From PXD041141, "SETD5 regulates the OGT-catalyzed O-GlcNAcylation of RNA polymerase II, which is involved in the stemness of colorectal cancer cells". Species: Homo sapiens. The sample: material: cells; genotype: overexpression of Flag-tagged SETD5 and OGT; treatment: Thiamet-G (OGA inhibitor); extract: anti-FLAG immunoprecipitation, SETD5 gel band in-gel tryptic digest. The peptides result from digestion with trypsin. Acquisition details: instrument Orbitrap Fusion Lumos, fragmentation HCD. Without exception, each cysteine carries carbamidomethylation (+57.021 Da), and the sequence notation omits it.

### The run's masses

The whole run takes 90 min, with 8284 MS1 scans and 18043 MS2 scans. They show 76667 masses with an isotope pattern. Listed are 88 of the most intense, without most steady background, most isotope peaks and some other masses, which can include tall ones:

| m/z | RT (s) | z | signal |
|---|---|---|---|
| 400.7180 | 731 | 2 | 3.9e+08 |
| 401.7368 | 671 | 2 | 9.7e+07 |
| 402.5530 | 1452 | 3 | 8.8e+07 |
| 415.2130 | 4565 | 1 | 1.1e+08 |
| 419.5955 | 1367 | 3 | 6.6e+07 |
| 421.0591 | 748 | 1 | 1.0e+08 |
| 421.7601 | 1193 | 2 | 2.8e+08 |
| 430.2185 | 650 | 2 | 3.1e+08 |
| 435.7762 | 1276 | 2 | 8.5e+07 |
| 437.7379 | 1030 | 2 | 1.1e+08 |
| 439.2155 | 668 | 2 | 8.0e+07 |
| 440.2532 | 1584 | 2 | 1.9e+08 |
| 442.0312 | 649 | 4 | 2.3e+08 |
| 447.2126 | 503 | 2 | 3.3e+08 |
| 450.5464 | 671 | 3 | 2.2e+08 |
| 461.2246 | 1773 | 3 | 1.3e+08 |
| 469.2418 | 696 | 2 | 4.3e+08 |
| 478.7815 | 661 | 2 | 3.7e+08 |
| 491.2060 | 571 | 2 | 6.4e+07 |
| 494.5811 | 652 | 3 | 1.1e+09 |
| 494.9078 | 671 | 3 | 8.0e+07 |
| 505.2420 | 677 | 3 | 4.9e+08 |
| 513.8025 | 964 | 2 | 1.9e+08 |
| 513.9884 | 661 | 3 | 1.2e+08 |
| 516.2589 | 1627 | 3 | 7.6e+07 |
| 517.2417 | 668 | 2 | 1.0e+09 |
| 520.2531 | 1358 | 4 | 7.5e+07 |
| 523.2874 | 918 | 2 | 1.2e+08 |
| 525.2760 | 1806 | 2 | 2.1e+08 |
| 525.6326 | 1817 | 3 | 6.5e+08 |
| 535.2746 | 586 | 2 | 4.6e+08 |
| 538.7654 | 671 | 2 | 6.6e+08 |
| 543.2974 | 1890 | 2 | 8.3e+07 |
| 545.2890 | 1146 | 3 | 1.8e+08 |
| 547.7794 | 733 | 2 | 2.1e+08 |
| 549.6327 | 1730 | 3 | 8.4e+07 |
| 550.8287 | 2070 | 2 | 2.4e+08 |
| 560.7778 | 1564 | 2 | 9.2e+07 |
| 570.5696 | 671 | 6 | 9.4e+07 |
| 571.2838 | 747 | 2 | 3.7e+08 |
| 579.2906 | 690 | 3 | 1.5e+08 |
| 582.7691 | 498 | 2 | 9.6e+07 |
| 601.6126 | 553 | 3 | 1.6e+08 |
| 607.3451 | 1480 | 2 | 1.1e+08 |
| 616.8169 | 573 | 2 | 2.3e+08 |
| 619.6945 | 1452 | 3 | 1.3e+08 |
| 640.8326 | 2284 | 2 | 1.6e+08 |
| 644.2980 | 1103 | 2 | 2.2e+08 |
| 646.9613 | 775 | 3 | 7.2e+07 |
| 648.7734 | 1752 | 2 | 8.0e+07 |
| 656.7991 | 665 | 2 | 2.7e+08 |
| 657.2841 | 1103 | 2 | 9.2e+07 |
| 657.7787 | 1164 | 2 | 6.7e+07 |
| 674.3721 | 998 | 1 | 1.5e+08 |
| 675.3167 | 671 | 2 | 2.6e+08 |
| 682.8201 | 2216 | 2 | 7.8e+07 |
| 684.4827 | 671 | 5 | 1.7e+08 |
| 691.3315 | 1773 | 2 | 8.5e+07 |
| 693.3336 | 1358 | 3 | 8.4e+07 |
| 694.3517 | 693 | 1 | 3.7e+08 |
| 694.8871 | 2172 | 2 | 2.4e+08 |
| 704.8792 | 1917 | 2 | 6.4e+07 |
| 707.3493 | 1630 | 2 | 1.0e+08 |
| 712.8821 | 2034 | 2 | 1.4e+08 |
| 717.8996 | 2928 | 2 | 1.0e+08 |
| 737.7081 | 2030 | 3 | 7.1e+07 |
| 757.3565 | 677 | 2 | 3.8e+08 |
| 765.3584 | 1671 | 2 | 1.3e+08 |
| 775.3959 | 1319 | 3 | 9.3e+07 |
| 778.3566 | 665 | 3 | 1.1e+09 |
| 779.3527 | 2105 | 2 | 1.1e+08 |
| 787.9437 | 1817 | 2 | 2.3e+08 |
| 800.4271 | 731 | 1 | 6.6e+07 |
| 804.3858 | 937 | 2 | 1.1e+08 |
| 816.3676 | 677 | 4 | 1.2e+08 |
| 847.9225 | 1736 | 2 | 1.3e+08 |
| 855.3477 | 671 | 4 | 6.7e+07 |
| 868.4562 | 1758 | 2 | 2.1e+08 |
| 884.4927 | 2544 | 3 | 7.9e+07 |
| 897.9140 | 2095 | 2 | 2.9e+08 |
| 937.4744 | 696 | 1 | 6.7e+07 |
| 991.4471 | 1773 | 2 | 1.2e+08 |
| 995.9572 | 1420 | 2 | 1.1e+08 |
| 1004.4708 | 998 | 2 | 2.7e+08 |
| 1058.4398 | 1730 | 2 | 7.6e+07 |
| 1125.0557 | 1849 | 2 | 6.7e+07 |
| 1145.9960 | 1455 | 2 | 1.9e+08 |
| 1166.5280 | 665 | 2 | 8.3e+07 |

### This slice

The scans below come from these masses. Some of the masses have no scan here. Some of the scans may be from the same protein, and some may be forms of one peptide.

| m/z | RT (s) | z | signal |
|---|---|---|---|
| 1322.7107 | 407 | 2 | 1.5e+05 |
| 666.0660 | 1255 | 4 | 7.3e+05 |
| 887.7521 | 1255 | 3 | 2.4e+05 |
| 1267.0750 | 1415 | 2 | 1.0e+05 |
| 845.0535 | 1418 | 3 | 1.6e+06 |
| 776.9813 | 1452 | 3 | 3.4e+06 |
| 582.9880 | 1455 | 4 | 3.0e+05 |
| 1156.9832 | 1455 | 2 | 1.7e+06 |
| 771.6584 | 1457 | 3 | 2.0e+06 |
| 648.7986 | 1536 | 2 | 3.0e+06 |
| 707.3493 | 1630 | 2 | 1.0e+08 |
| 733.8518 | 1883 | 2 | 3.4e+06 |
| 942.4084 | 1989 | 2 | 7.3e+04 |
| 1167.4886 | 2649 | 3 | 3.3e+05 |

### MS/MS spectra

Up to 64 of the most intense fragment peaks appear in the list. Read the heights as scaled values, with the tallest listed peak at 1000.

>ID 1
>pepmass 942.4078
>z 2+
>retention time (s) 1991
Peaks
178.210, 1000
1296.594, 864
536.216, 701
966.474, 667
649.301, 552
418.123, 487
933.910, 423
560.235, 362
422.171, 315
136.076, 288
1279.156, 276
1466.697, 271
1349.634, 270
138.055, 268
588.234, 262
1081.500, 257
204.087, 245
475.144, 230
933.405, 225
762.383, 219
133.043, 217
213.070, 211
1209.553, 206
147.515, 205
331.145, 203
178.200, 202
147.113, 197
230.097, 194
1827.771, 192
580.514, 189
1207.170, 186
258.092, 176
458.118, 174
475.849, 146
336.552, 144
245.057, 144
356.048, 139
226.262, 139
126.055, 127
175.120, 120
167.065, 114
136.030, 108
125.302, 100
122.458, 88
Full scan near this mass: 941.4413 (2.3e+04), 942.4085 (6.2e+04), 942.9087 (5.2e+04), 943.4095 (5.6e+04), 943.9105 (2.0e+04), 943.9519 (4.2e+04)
Interpreted peaks: 133.043 -> a1, 147.113 -> y1, 230.097 -> a2, 258.092 -> b2, 331.145 -> internal CGL, 418.123 -> b3, 422.171 -> y3, 475.144 -> b4, 536.216 -> y4, 560.235 -> a5, 588.234 -> b5, 649.301 -> y5, 762.383 -> y6, 933.405 -> precursor-H2O^2, 933.910 -> precursor-H2O^2 M+1, 966.474 -> y8, 1081.500 -> y9, 1209.553 -> y10, 1296.594 -> y11, 1466.697 -> y13
Sequences that fit:
1. CPCGLSQDGFLLNCDK [0.99]
From: Histone-lysine N-methyltransferase SETD5 (SETD5, Q9C0A6)

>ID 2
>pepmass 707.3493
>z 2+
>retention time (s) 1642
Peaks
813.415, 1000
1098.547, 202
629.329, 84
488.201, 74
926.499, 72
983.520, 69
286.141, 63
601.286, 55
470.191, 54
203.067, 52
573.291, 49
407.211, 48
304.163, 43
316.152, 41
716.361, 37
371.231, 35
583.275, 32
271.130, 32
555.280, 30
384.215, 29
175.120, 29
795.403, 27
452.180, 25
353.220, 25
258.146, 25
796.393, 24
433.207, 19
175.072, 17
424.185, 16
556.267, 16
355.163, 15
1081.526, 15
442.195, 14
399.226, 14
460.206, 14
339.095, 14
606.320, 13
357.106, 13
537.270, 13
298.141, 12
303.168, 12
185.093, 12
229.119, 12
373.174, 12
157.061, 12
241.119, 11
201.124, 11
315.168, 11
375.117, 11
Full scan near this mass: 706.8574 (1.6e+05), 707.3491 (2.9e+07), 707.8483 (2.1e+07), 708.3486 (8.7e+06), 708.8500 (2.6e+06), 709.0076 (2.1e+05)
Interpreted peaks: 175.072 -> a2, 175.120 -> y1, 185.093 -> internal PS, 201.124 -> internal DL-CO, 203.067 -> b2, 229.119 -> internal DL, 286.141 -> internal LN[Deamidated]G, 298.141 -> b3-H2O, 304.163 -> y2, 316.152 -> b3, 399.226 -> internal LN[Deamidated]GL, 407.211 -> y7^2, 433.207 -> y3, 460.206 -> a5, 470.191 -> b5-H2O, 488.201 -> b5, 573.291 -> a6, 583.275 -> b6-H2O, 601.286 -> b6, 606.320 -> y11^2, 629.329 -> y5, 716.361 -> y6, 795.403 -> y7-H2O, 796.393 -> y7-NH3, 813.415 -> y7, 926.499 -> y8, 983.520 -> y9, 1081.526 -> y10-NH3, 1098.547 -> y10
Sequences that fit:
1. SDLN[Deamidated]GLPSPVEER [0.99]
From: Histone-lysine N-methyltransferase SETD5 (SETD5, Q9C0A6)

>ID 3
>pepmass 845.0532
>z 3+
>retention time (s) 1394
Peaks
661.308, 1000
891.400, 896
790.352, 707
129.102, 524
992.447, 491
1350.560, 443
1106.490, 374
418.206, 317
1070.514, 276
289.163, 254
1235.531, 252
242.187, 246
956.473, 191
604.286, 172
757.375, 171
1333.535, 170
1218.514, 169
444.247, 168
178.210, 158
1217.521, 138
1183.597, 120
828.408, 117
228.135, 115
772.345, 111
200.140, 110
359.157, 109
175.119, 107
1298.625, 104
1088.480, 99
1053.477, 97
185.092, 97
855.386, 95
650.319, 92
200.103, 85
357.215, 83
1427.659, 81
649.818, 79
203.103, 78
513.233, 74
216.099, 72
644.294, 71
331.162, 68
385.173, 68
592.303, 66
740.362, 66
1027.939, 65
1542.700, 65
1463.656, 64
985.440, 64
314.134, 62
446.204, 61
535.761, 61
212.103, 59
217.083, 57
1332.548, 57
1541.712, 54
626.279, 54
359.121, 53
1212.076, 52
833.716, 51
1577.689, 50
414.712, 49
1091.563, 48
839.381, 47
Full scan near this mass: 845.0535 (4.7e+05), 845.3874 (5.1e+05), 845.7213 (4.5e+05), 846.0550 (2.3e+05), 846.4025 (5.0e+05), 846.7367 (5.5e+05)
Interpreted peaks: 175.119 -> y1, 185.092 -> internal SP, 200.103 -> internal AQ, 200.140 -> internal NL-CO, 203.103 -> internal TT, 216.099 -> internal NT, 217.083 -> internal SE, 228.135 -> internal NL, 242.187 -> b2, 289.163 -> y2, 314.134 -> internal PSE, 331.162 -> internal KN[Deamidated]S, 357.215 -> b3, 359.121 -> internal DEN, 385.173 -> internal PSEA, 414.712 -> b8^2, 418.206 -> y3, 444.247 -> b4, 446.204 -> y7^2, 513.233 -> internal PSEAQ, 535.761 -> b10^2, 592.303 -> b11^2, 604.286 -> y4, 649.818 -> b12^2, 650.319 -> b12^2 M+1, 661.308 -> y5, 757.375 -> b7, 772.345 -> y6-H2O, 790.352 -> y6, 828.408 -> b8, 839.381 -> precursor-NH3^3, 891.400 -> y7, 956.473 -> b9, 992.447 -> y8, 1070.514 -> b10, 1088.480 -> y9-H2O, 1106.490 -> y9, 1183.597 -> b11, 1217.521 -> y10-H2O, 1218.514 -> y10-NH3, 1235.531 -> y10, 1298.625 -> b12, 1332.548 -> y11-H2O, 1333.535 -> y11-NH3, 1350.560 -> y11, 1427.659 -> b13, 1463.656 -> y12, 1541.712 -> b14, 1577.689 -> y13
Sequences that fit:
1. IKN[Deamidated]SPSEAQNLDENTTEGWENR [0.98]
From: Histone-lysine N-methyltransferase SETD5 (SETD5, Q9C0A6)

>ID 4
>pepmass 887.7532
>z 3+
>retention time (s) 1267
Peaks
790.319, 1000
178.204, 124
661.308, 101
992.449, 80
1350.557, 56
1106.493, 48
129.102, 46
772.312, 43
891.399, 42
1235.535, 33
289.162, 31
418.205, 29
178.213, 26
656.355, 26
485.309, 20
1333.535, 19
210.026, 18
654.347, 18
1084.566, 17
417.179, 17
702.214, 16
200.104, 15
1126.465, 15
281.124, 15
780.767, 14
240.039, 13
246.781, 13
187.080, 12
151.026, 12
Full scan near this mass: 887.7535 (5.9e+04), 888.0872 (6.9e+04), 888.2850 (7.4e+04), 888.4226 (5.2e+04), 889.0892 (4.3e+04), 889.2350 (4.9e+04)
Compared with scan 3, this peptide measures about 128.10 Da heavier. Recurring here: scan 3's y2, y3, y5, y7, y8, y9, y10 and y11. Shifted by that mass, divided by the ion's charge: scan 3's b3 to 485.309 (b4 here), b9 to 1084.566 (b10 here), b11^2 to 656.355 (b12^2 here).
Interpreted peaks: 289.162 -> y2, 418.205 -> y3, 485.309 -> b4, 656.355 -> b12^2, 661.308 -> y5, 891.399 -> y7, 992.449 -> y8, 1084.566 -> b10, 1106.493 -> y9, 1235.535 -> y10, 1333.535 -> y11-NH3, 1350.557 -> y11
Sequences that fit:
1. KIKN[Deamidated]SPSEAQNLDENTTEGWENR [0.80]
2. something unlisted [0.20]
From: Histone-lysine N-methyltransferase SETD5 (SETD5, Q9C0A6), if the peptide is right

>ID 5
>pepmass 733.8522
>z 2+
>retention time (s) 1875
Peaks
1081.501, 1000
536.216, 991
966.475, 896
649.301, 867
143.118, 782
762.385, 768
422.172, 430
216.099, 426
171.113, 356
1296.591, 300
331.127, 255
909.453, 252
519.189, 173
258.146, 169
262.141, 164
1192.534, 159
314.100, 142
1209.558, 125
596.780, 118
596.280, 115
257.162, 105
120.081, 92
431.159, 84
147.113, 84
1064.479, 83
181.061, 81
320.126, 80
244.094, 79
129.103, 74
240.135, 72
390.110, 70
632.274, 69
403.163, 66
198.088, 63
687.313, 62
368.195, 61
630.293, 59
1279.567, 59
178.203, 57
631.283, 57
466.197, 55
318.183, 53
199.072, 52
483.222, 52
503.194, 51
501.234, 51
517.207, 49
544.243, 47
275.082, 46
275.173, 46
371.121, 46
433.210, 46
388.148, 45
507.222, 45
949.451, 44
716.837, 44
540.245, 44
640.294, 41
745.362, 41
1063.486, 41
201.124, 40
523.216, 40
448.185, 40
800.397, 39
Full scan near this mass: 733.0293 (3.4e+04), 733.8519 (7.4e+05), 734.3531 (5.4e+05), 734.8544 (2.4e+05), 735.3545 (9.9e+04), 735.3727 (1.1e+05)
Against scan 1, the neutral mass is about 417.11 Da lighter. Recurring here: that scan's y3, y4, y5, y6, y8, y9, y10 and y11.
Interpreted peaks: 120.081 -> immonium F, 129.103 -> y1-H2O, 143.118 -> a2, 147.113 -> y1, 171.113 -> b2, 198.088 -> internal SQ-H2O, 201.124 -> internal LS, 216.099 -> internal SQ, 240.135 -> b3-H2O, 244.094 -> internal QD, 258.146 -> b3, 262.141 -> y2, 275.082 -> internal NC, 318.183 -> internal GFL, 320.126 -> internal DGF, 331.127 -> internal SQD, 368.195 -> b4-H2O, 388.148 -> internal SQDG, 390.110 -> internal NCD, 422.172 -> y3, 433.210 -> internal DGFL, 448.185 -> internal QDGF, 483.222 -> b5-H2O, 501.234 -> b5, 503.194 -> internal LNCD, 519.189 -> y4-NH3, 536.216 -> y4, 540.245 -> b6-H2O, 596.280 -> y10-H2O^2, 596.780 -> y10-H2O^2 M+1, 631.283 -> y5-H2O, 632.274 -> y5-NH3, 640.294 -> y11-NH3^2, 649.301 -> y5, 687.313 -> b7-H2O, 745.362 -> y6-NH3, 762.385 -> y6, 800.397 -> b8-H2O, 909.453 -> y7, 949.451 -> y8-NH3, 966.475 -> y8, 1063.486 -> y9-H2O, 1064.479 -> y9-NH3, 1081.501 -> y9, 1192.534 -> y10-NH3, 1209.558 -> y10, 1279.567 -> y11-NH3, 1296.591 -> y11
Sequences that fit:
1. GLSQDGFLLNCDK [0.99]
From: Histone-lysine N-methyltransferase SETD5 (SETD5, Q9C0A6)

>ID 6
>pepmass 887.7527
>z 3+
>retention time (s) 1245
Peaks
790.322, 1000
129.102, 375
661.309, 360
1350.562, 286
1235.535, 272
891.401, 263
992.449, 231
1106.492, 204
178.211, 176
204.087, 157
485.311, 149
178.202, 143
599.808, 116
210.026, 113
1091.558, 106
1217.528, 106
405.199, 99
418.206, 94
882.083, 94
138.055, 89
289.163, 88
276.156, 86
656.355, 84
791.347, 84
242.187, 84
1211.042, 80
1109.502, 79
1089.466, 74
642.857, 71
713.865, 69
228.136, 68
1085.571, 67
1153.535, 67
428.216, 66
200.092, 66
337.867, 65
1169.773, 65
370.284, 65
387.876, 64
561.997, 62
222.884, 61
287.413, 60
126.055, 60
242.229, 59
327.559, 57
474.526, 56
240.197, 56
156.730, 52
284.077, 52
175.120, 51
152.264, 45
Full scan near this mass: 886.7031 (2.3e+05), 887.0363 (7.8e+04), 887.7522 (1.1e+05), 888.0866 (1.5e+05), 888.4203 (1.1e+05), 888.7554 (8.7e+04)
Compared with scan 3, this peptide measures about 128.10 Da heavier. Recurring here: that scan's y2, y3, y5, y7, y8, y9, y10 and y11. Shifted by that mass, divided by the ion's charge: scan 3's b2 to 370.284 (b3 here), b3 to 485.311 (b4 here), b10^2 to 599.808 (b11^2 here), b11^2 to 656.355 (b12^2 here), b12^2 to 713.865 (b13^2 here).
Interpreted peaks: 175.120 -> y1, 228.136 -> internal NL, 242.187 -> b2, 289.163 -> y2, 370.284 -> b3, 418.206 -> y3, 428.216 -> internal KN[Deamidated]SP, 485.311 -> b4, 599.808 -> b11^2, 656.355 -> b12^2, 661.309 -> y5, 713.865 -> b13^2, 882.083 -> precursor-NH3^3, 891.401 -> y7, 992.449 -> y8, 1089.466 -> y9-NH3, 1106.492 -> y9, 1217.528 -> y10-H2O, 1235.535 -> y10, 1350.562 -> y11
Sequences that fit:
1. KIKN[Deamidated]SPSEAQNLDENTTEGWENR [0.90]
2. KIKNSPSEAQN[Deamidated]LDENTTEGWENR [0.05]
The peaks do not settle the modification site.
From: Histone-lysine N-methyltransferase SETD5 (SETD5, Q9C0A6)

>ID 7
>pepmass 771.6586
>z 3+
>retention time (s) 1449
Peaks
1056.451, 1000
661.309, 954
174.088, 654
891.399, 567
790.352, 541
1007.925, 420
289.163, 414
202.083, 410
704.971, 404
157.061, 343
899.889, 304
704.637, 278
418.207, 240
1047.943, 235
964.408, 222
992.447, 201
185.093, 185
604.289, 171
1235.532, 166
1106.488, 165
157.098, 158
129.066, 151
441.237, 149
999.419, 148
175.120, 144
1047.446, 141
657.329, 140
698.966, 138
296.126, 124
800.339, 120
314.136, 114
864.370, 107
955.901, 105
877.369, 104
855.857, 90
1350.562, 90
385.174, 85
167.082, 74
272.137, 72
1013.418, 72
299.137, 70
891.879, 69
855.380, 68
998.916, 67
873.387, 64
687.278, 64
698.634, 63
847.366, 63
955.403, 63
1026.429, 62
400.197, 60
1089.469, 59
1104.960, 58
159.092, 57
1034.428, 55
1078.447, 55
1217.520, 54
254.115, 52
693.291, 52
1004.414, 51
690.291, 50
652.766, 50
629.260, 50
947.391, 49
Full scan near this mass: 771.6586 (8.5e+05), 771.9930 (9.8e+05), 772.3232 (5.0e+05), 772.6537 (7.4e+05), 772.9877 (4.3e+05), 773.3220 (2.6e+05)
Compared with scan 3, this peptide measures about 220.18 Da lighter. Recurring here: that scan's y3, y4, y5, y6, y7, y8, y9 and y10. Moved by the same mass: that scan's b12 to 1078.447 (b10 here).
Interpreted peaks: 157.098 -> internal SP-CO, 159.092 -> immonium W, 167.082 -> internal SP-H2O, 174.088 -> a2, 175.120 -> y1, 185.093 -> internal SP, 202.083 -> b2, 272.137 -> y2-NH3, 289.163 -> y2, 296.126 -> internal PSE-H2O, 299.137 -> b3, 314.136 -> internal PSE, 385.174 -> internal PSEA, 400.197 -> y3-H2O, 418.207 -> y3, 604.289 -> y4, 661.309 -> y5, 704.637 -> y18^3, 704.971 -> y18^3 M+1, 790.352 -> y6, 800.339 -> y13^2, 855.857 -> y14-NH3^2, 864.370 -> y14^2, 873.387 -> y7-H2O, 891.399 -> y7, 899.889 -> y15^2, 955.403 -> y16-H2O^2, 955.901 -> y16-NH3^2, 964.408 -> y16^2, 992.447 -> y8, 998.916 -> y17-H2O^2, 999.419 -> y17-NH3^2, 1007.925 -> y17^2, 1047.446 -> y18-H2O^2, 1047.943 -> y18-NH3^2, 1056.451 -> y18^2, 1078.447 -> b10, 1089.469 -> y9-NH3, 1106.488 -> y9, 1217.520 -> y10-H2O, 1235.532 -> y10
Sequences that fit:
1. NSPSEAQNLDENTTEGWENR with a sodium ion in place of a proton (+21.982 Da); the site is not settled [0.90]
From: Histone-lysine N-methyltransferase SETD5 (SETD5, Q9C0A6)

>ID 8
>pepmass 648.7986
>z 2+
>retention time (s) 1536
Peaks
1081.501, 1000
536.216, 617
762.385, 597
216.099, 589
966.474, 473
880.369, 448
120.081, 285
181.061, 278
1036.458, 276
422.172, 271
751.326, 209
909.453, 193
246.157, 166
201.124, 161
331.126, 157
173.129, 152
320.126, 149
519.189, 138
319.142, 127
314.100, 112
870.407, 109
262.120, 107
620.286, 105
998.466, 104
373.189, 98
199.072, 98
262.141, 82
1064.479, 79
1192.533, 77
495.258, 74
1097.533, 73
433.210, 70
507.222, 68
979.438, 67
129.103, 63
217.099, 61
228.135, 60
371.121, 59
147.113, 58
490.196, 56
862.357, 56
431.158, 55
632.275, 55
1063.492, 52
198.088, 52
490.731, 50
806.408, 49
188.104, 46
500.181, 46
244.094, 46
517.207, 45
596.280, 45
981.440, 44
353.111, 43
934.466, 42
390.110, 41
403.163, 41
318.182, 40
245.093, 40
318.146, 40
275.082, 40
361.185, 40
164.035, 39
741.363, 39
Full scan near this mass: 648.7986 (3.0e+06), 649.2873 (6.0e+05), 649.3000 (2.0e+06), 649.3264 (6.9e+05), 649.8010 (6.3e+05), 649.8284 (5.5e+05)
Against scan 5, this peptide measures about 170.11 Da lighter. Recurring here: scan 5's y1, y2, y3, y4, y6, y7, y8 and y9. Shifted by that mass: that scan's b5 to 331.126 (b3 here).
Interpreted peaks: 120.081 -> immonium F, 129.103 -> y1-H2O, 147.113 -> y1, 188.104 -> a2, 198.088 -> b2-H2O, 199.072 -> b2-NH3, 216.099 -> b2, 228.135 -> internal LN, 244.094 -> internal QD, 262.141 -> y2, 275.082 -> internal NC, 314.100 -> b3-NH3, 318.182 -> internal GFL, 320.126 -> internal DGF, 331.126 -> b3, 371.121 -> b4-NH3, 390.110 -> internal NCD, 422.172 -> y3, 433.210 -> internal DGFL, 517.207 -> b5-H2O, 519.189 -> y4-NH3, 536.216 -> y4, 596.280 -> y10-H2O^2, 632.275 -> y5-NH3, 762.385 -> y6, 909.453 -> y7, 966.474 -> y8, 1063.492 -> y9-H2O, 1064.479 -> y9-NH3, 1081.501 -> y9, 1192.533 -> y10-NH3
Sequences that fit:
1. SQDGFLLNCDK [0.99]
From: Histone-lysine N-methyltransferase SETD5 (SETD5, Q9C0A6)

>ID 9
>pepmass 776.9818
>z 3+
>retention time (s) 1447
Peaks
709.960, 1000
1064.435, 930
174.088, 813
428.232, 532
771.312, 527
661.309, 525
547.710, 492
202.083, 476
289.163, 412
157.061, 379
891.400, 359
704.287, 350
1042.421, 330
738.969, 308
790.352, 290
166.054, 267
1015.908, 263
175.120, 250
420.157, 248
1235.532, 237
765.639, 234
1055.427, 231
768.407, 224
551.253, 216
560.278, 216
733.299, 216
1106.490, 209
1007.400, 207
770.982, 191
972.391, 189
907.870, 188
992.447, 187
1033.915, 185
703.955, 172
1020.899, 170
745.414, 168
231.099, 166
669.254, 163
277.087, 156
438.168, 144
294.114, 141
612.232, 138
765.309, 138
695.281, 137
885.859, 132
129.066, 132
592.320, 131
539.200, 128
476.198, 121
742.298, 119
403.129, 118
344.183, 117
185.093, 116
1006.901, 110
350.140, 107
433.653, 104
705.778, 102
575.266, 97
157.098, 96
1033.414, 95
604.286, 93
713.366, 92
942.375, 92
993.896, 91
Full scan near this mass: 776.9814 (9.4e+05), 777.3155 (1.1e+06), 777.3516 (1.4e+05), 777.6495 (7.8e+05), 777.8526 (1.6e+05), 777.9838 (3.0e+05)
Against scan 7, the neutral mass is about 15.97 Da heavier. The peaks in common include that scan's y2, y4, y5, y6, y7, y8, y9 and y10. Shifted by that mass, divided by the ion's charge: scan 7's y16^2 to 972.391, y17^2 to 1015.908, y18^2 to 1064.435, y18^3 to 709.960.
Interpreted peaks: 157.098 -> internal SP-CO, 174.088 -> a2, 175.120 -> y1, 185.093 -> internal SP, 202.083 -> b2, 231.099 -> internal TE, 289.163 -> y2, 604.286 -> y4, 661.309 -> y5, 709.960 -> y18^3, 738.969 -> y19^3, 770.982 -> precursor-H2O^3, 771.312 -> precursor-NH3^3, 790.352 -> y6, 891.400 -> y7, 972.391 -> y16^2, 992.447 -> y8, 1006.901 -> y17-H2O^2, 1007.400 -> y17-NH3^2, 1015.908 -> y17^2, 1055.427 -> y18-H2O^2, 1064.435 -> y18^2, 1106.490 -> y9, 1235.532 -> y10
Sequences that fit:
1. NSPSEAQNLDENTTEGWENR plus a calcium ion in place of two protons (+37.947 Da), site not determined [0.90]
From: Histone-lysine N-methyltransferase SETD5 (SETD5, Q9C0A6)

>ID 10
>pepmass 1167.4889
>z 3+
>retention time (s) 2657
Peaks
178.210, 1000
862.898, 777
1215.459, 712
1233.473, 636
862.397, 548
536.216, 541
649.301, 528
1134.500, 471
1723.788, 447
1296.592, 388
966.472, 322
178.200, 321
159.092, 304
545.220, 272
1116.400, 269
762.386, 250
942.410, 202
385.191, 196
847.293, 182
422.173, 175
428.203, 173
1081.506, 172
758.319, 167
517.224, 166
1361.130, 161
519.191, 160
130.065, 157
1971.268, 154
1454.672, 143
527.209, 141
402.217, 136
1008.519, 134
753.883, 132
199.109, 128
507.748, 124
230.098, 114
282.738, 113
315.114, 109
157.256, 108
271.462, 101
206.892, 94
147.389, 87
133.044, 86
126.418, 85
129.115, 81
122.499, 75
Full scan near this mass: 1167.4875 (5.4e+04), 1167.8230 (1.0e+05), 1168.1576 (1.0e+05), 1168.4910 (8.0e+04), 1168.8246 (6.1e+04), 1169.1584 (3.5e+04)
Compared with scan 1, this peptide measures about 1616.64 Da heavier. Shared peaks include that scan's y3, y4, y5, y6, y8, y9 and y11.
Interpreted peaks: 133.044 -> a1, 159.092 -> immonium W, 199.109 -> internal PT, 315.114 -> internal PCG, 385.191 -> internal PTW, 422.173 -> y3, 519.191 -> y4-NH3, 536.216 -> y4, 545.220 -> internal PTWC, 649.301 -> y5, 762.386 -> y6, 847.293 -> b8, 862.397 -> y15^2, 862.898 -> y15^2 M+1, 942.410 -> y16^2, 966.472 -> y8, 1081.506 -> y9, 1116.400 -> b11-H2O, 1134.500 -> y19^2, 1215.459 -> b12-H2O, 1233.473 -> b12, 1296.592 -> y11, 1723.788 -> y15
Sequences that fit:
1. CGDSPNSEGETVPTWCPCGLSQDGFLLNCDK [0.90]
From: Histone-lysine N-methyltransferase SETD5 (SETD5, Q9C0A6)

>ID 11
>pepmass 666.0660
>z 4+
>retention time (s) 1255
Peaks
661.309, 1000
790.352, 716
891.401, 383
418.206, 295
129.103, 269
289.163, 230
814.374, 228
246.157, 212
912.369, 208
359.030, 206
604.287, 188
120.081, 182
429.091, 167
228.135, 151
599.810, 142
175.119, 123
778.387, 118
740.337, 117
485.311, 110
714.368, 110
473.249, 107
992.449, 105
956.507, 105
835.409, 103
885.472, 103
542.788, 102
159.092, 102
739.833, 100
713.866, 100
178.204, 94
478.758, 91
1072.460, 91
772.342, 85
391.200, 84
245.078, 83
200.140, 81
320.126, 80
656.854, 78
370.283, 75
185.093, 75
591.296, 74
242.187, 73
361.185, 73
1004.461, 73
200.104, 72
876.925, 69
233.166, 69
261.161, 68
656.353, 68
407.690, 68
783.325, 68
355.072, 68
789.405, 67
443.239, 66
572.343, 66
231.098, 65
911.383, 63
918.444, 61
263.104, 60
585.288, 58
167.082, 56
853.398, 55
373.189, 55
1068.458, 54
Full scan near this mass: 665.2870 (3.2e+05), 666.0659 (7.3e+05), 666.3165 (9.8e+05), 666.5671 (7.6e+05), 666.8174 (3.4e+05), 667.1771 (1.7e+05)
The same neutral mass as scan 6, in a different charge state and at about the same time. The peaks in common include scan 6's b12^2, b13^2, y1, y2, y3, y5, y7 and y8.
Interpreted peaks: 159.092 -> immonium W, 167.082 -> internal SP-H2O, 175.119 -> y1, 185.093 -> internal SP, 200.104 -> internal AQ, 200.140 -> internal NL-CO, 228.135 -> internal NL, 231.098 -> internal TE, 242.187 -> b2, 245.078 -> internal DE, 289.163 -> y2, 370.283 -> b3, 418.206 -> y3, 443.239 -> b8^2, 478.758 -> b9^2, 485.311 -> b4, 542.788 -> b10^2, 572.343 -> b5, 591.296 -> b11-NH3^2, 599.810 -> b11^2, 604.287 -> y4, 656.353 -> b12^2, 656.854 -> b12^2 M+1, 661.309 -> y5, 713.866 -> b13^2, 714.368 -> b13^2 M+1, 772.342 -> y6-H2O, 778.387 -> b14^2, 790.352 -> y6, 835.409 -> b15^2, 876.925 -> b16-H2O^2, 885.472 -> b8, 891.401 -> y7, 956.507 -> b9, 992.449 -> y8
Sequences that fit:
1. KIKN[Deamidated]SPSEAQNLDENTTEGWENR [0.98]
From: Histone-lysine N-methyltransferase SETD5 (SETD5, Q9C0A6)

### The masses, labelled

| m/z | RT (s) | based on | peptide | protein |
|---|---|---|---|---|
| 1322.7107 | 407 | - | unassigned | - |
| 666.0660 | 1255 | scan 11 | KIKN[Deamidated]SPSEAQNLDENTTEGWENR | SETD5 |
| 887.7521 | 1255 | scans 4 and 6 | KIKN[Deamidated]SPSEAQNLDENTTEGWENR (site uncertain) | SETD5 |
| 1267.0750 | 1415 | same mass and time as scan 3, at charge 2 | IKN[Deamidated]SPSEAQNLDENTTEGWENR | SETD5 |
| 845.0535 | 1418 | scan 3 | IKN[Deamidated]SPSEAQNLDENTTEGWENR | SETD5 |
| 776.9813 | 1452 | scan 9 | NSPSEAQNLDENTTEGWENR, carrying a calcium ion in place of two protons (+37.947 Da) at an undetermined site | SETD5 |
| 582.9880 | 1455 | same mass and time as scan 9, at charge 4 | NSPSEAQNLDENTTEGWENR with a calcium ion in place of two protons (+37.947 Da) (unlocalised) | SETD5 |
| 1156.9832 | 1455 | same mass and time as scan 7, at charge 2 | NSPSEAQNLDENTTEGWENR and a sodium ion in place of a proton (+21.982 Da), position not fixed by the fragments | SETD5 |
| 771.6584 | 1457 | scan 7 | NSPSEAQNLDENTTEGWENR plus a sodium ion in place of a proton (+21.982 Da), site not determined | SETD5 |
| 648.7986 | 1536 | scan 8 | SQDGFLLNCDK | SETD5 |
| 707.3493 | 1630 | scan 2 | SDLN[Deamidated]GLPSPVEER | SETD5 |
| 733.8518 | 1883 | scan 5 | GLSQDGFLLNCDK | SETD5 |
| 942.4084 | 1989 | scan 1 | CPCGLSQDGFLLNCDK | SETD5 |
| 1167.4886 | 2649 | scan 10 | CGDSPNSEGETVPTWCPCGLSQDGFLLNCDK | SETD5 |

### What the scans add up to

- Scans 1, 2, 3, 5, 6, 7, 8, 9, 10 and 11: 8 peptides of Histone-lysine N-methyltransferase SETD5 (SETD5, Q9C0A6). These scans cover residues 65-108 and 187-209 of its 1442 residues. Scan 4 may belong here too.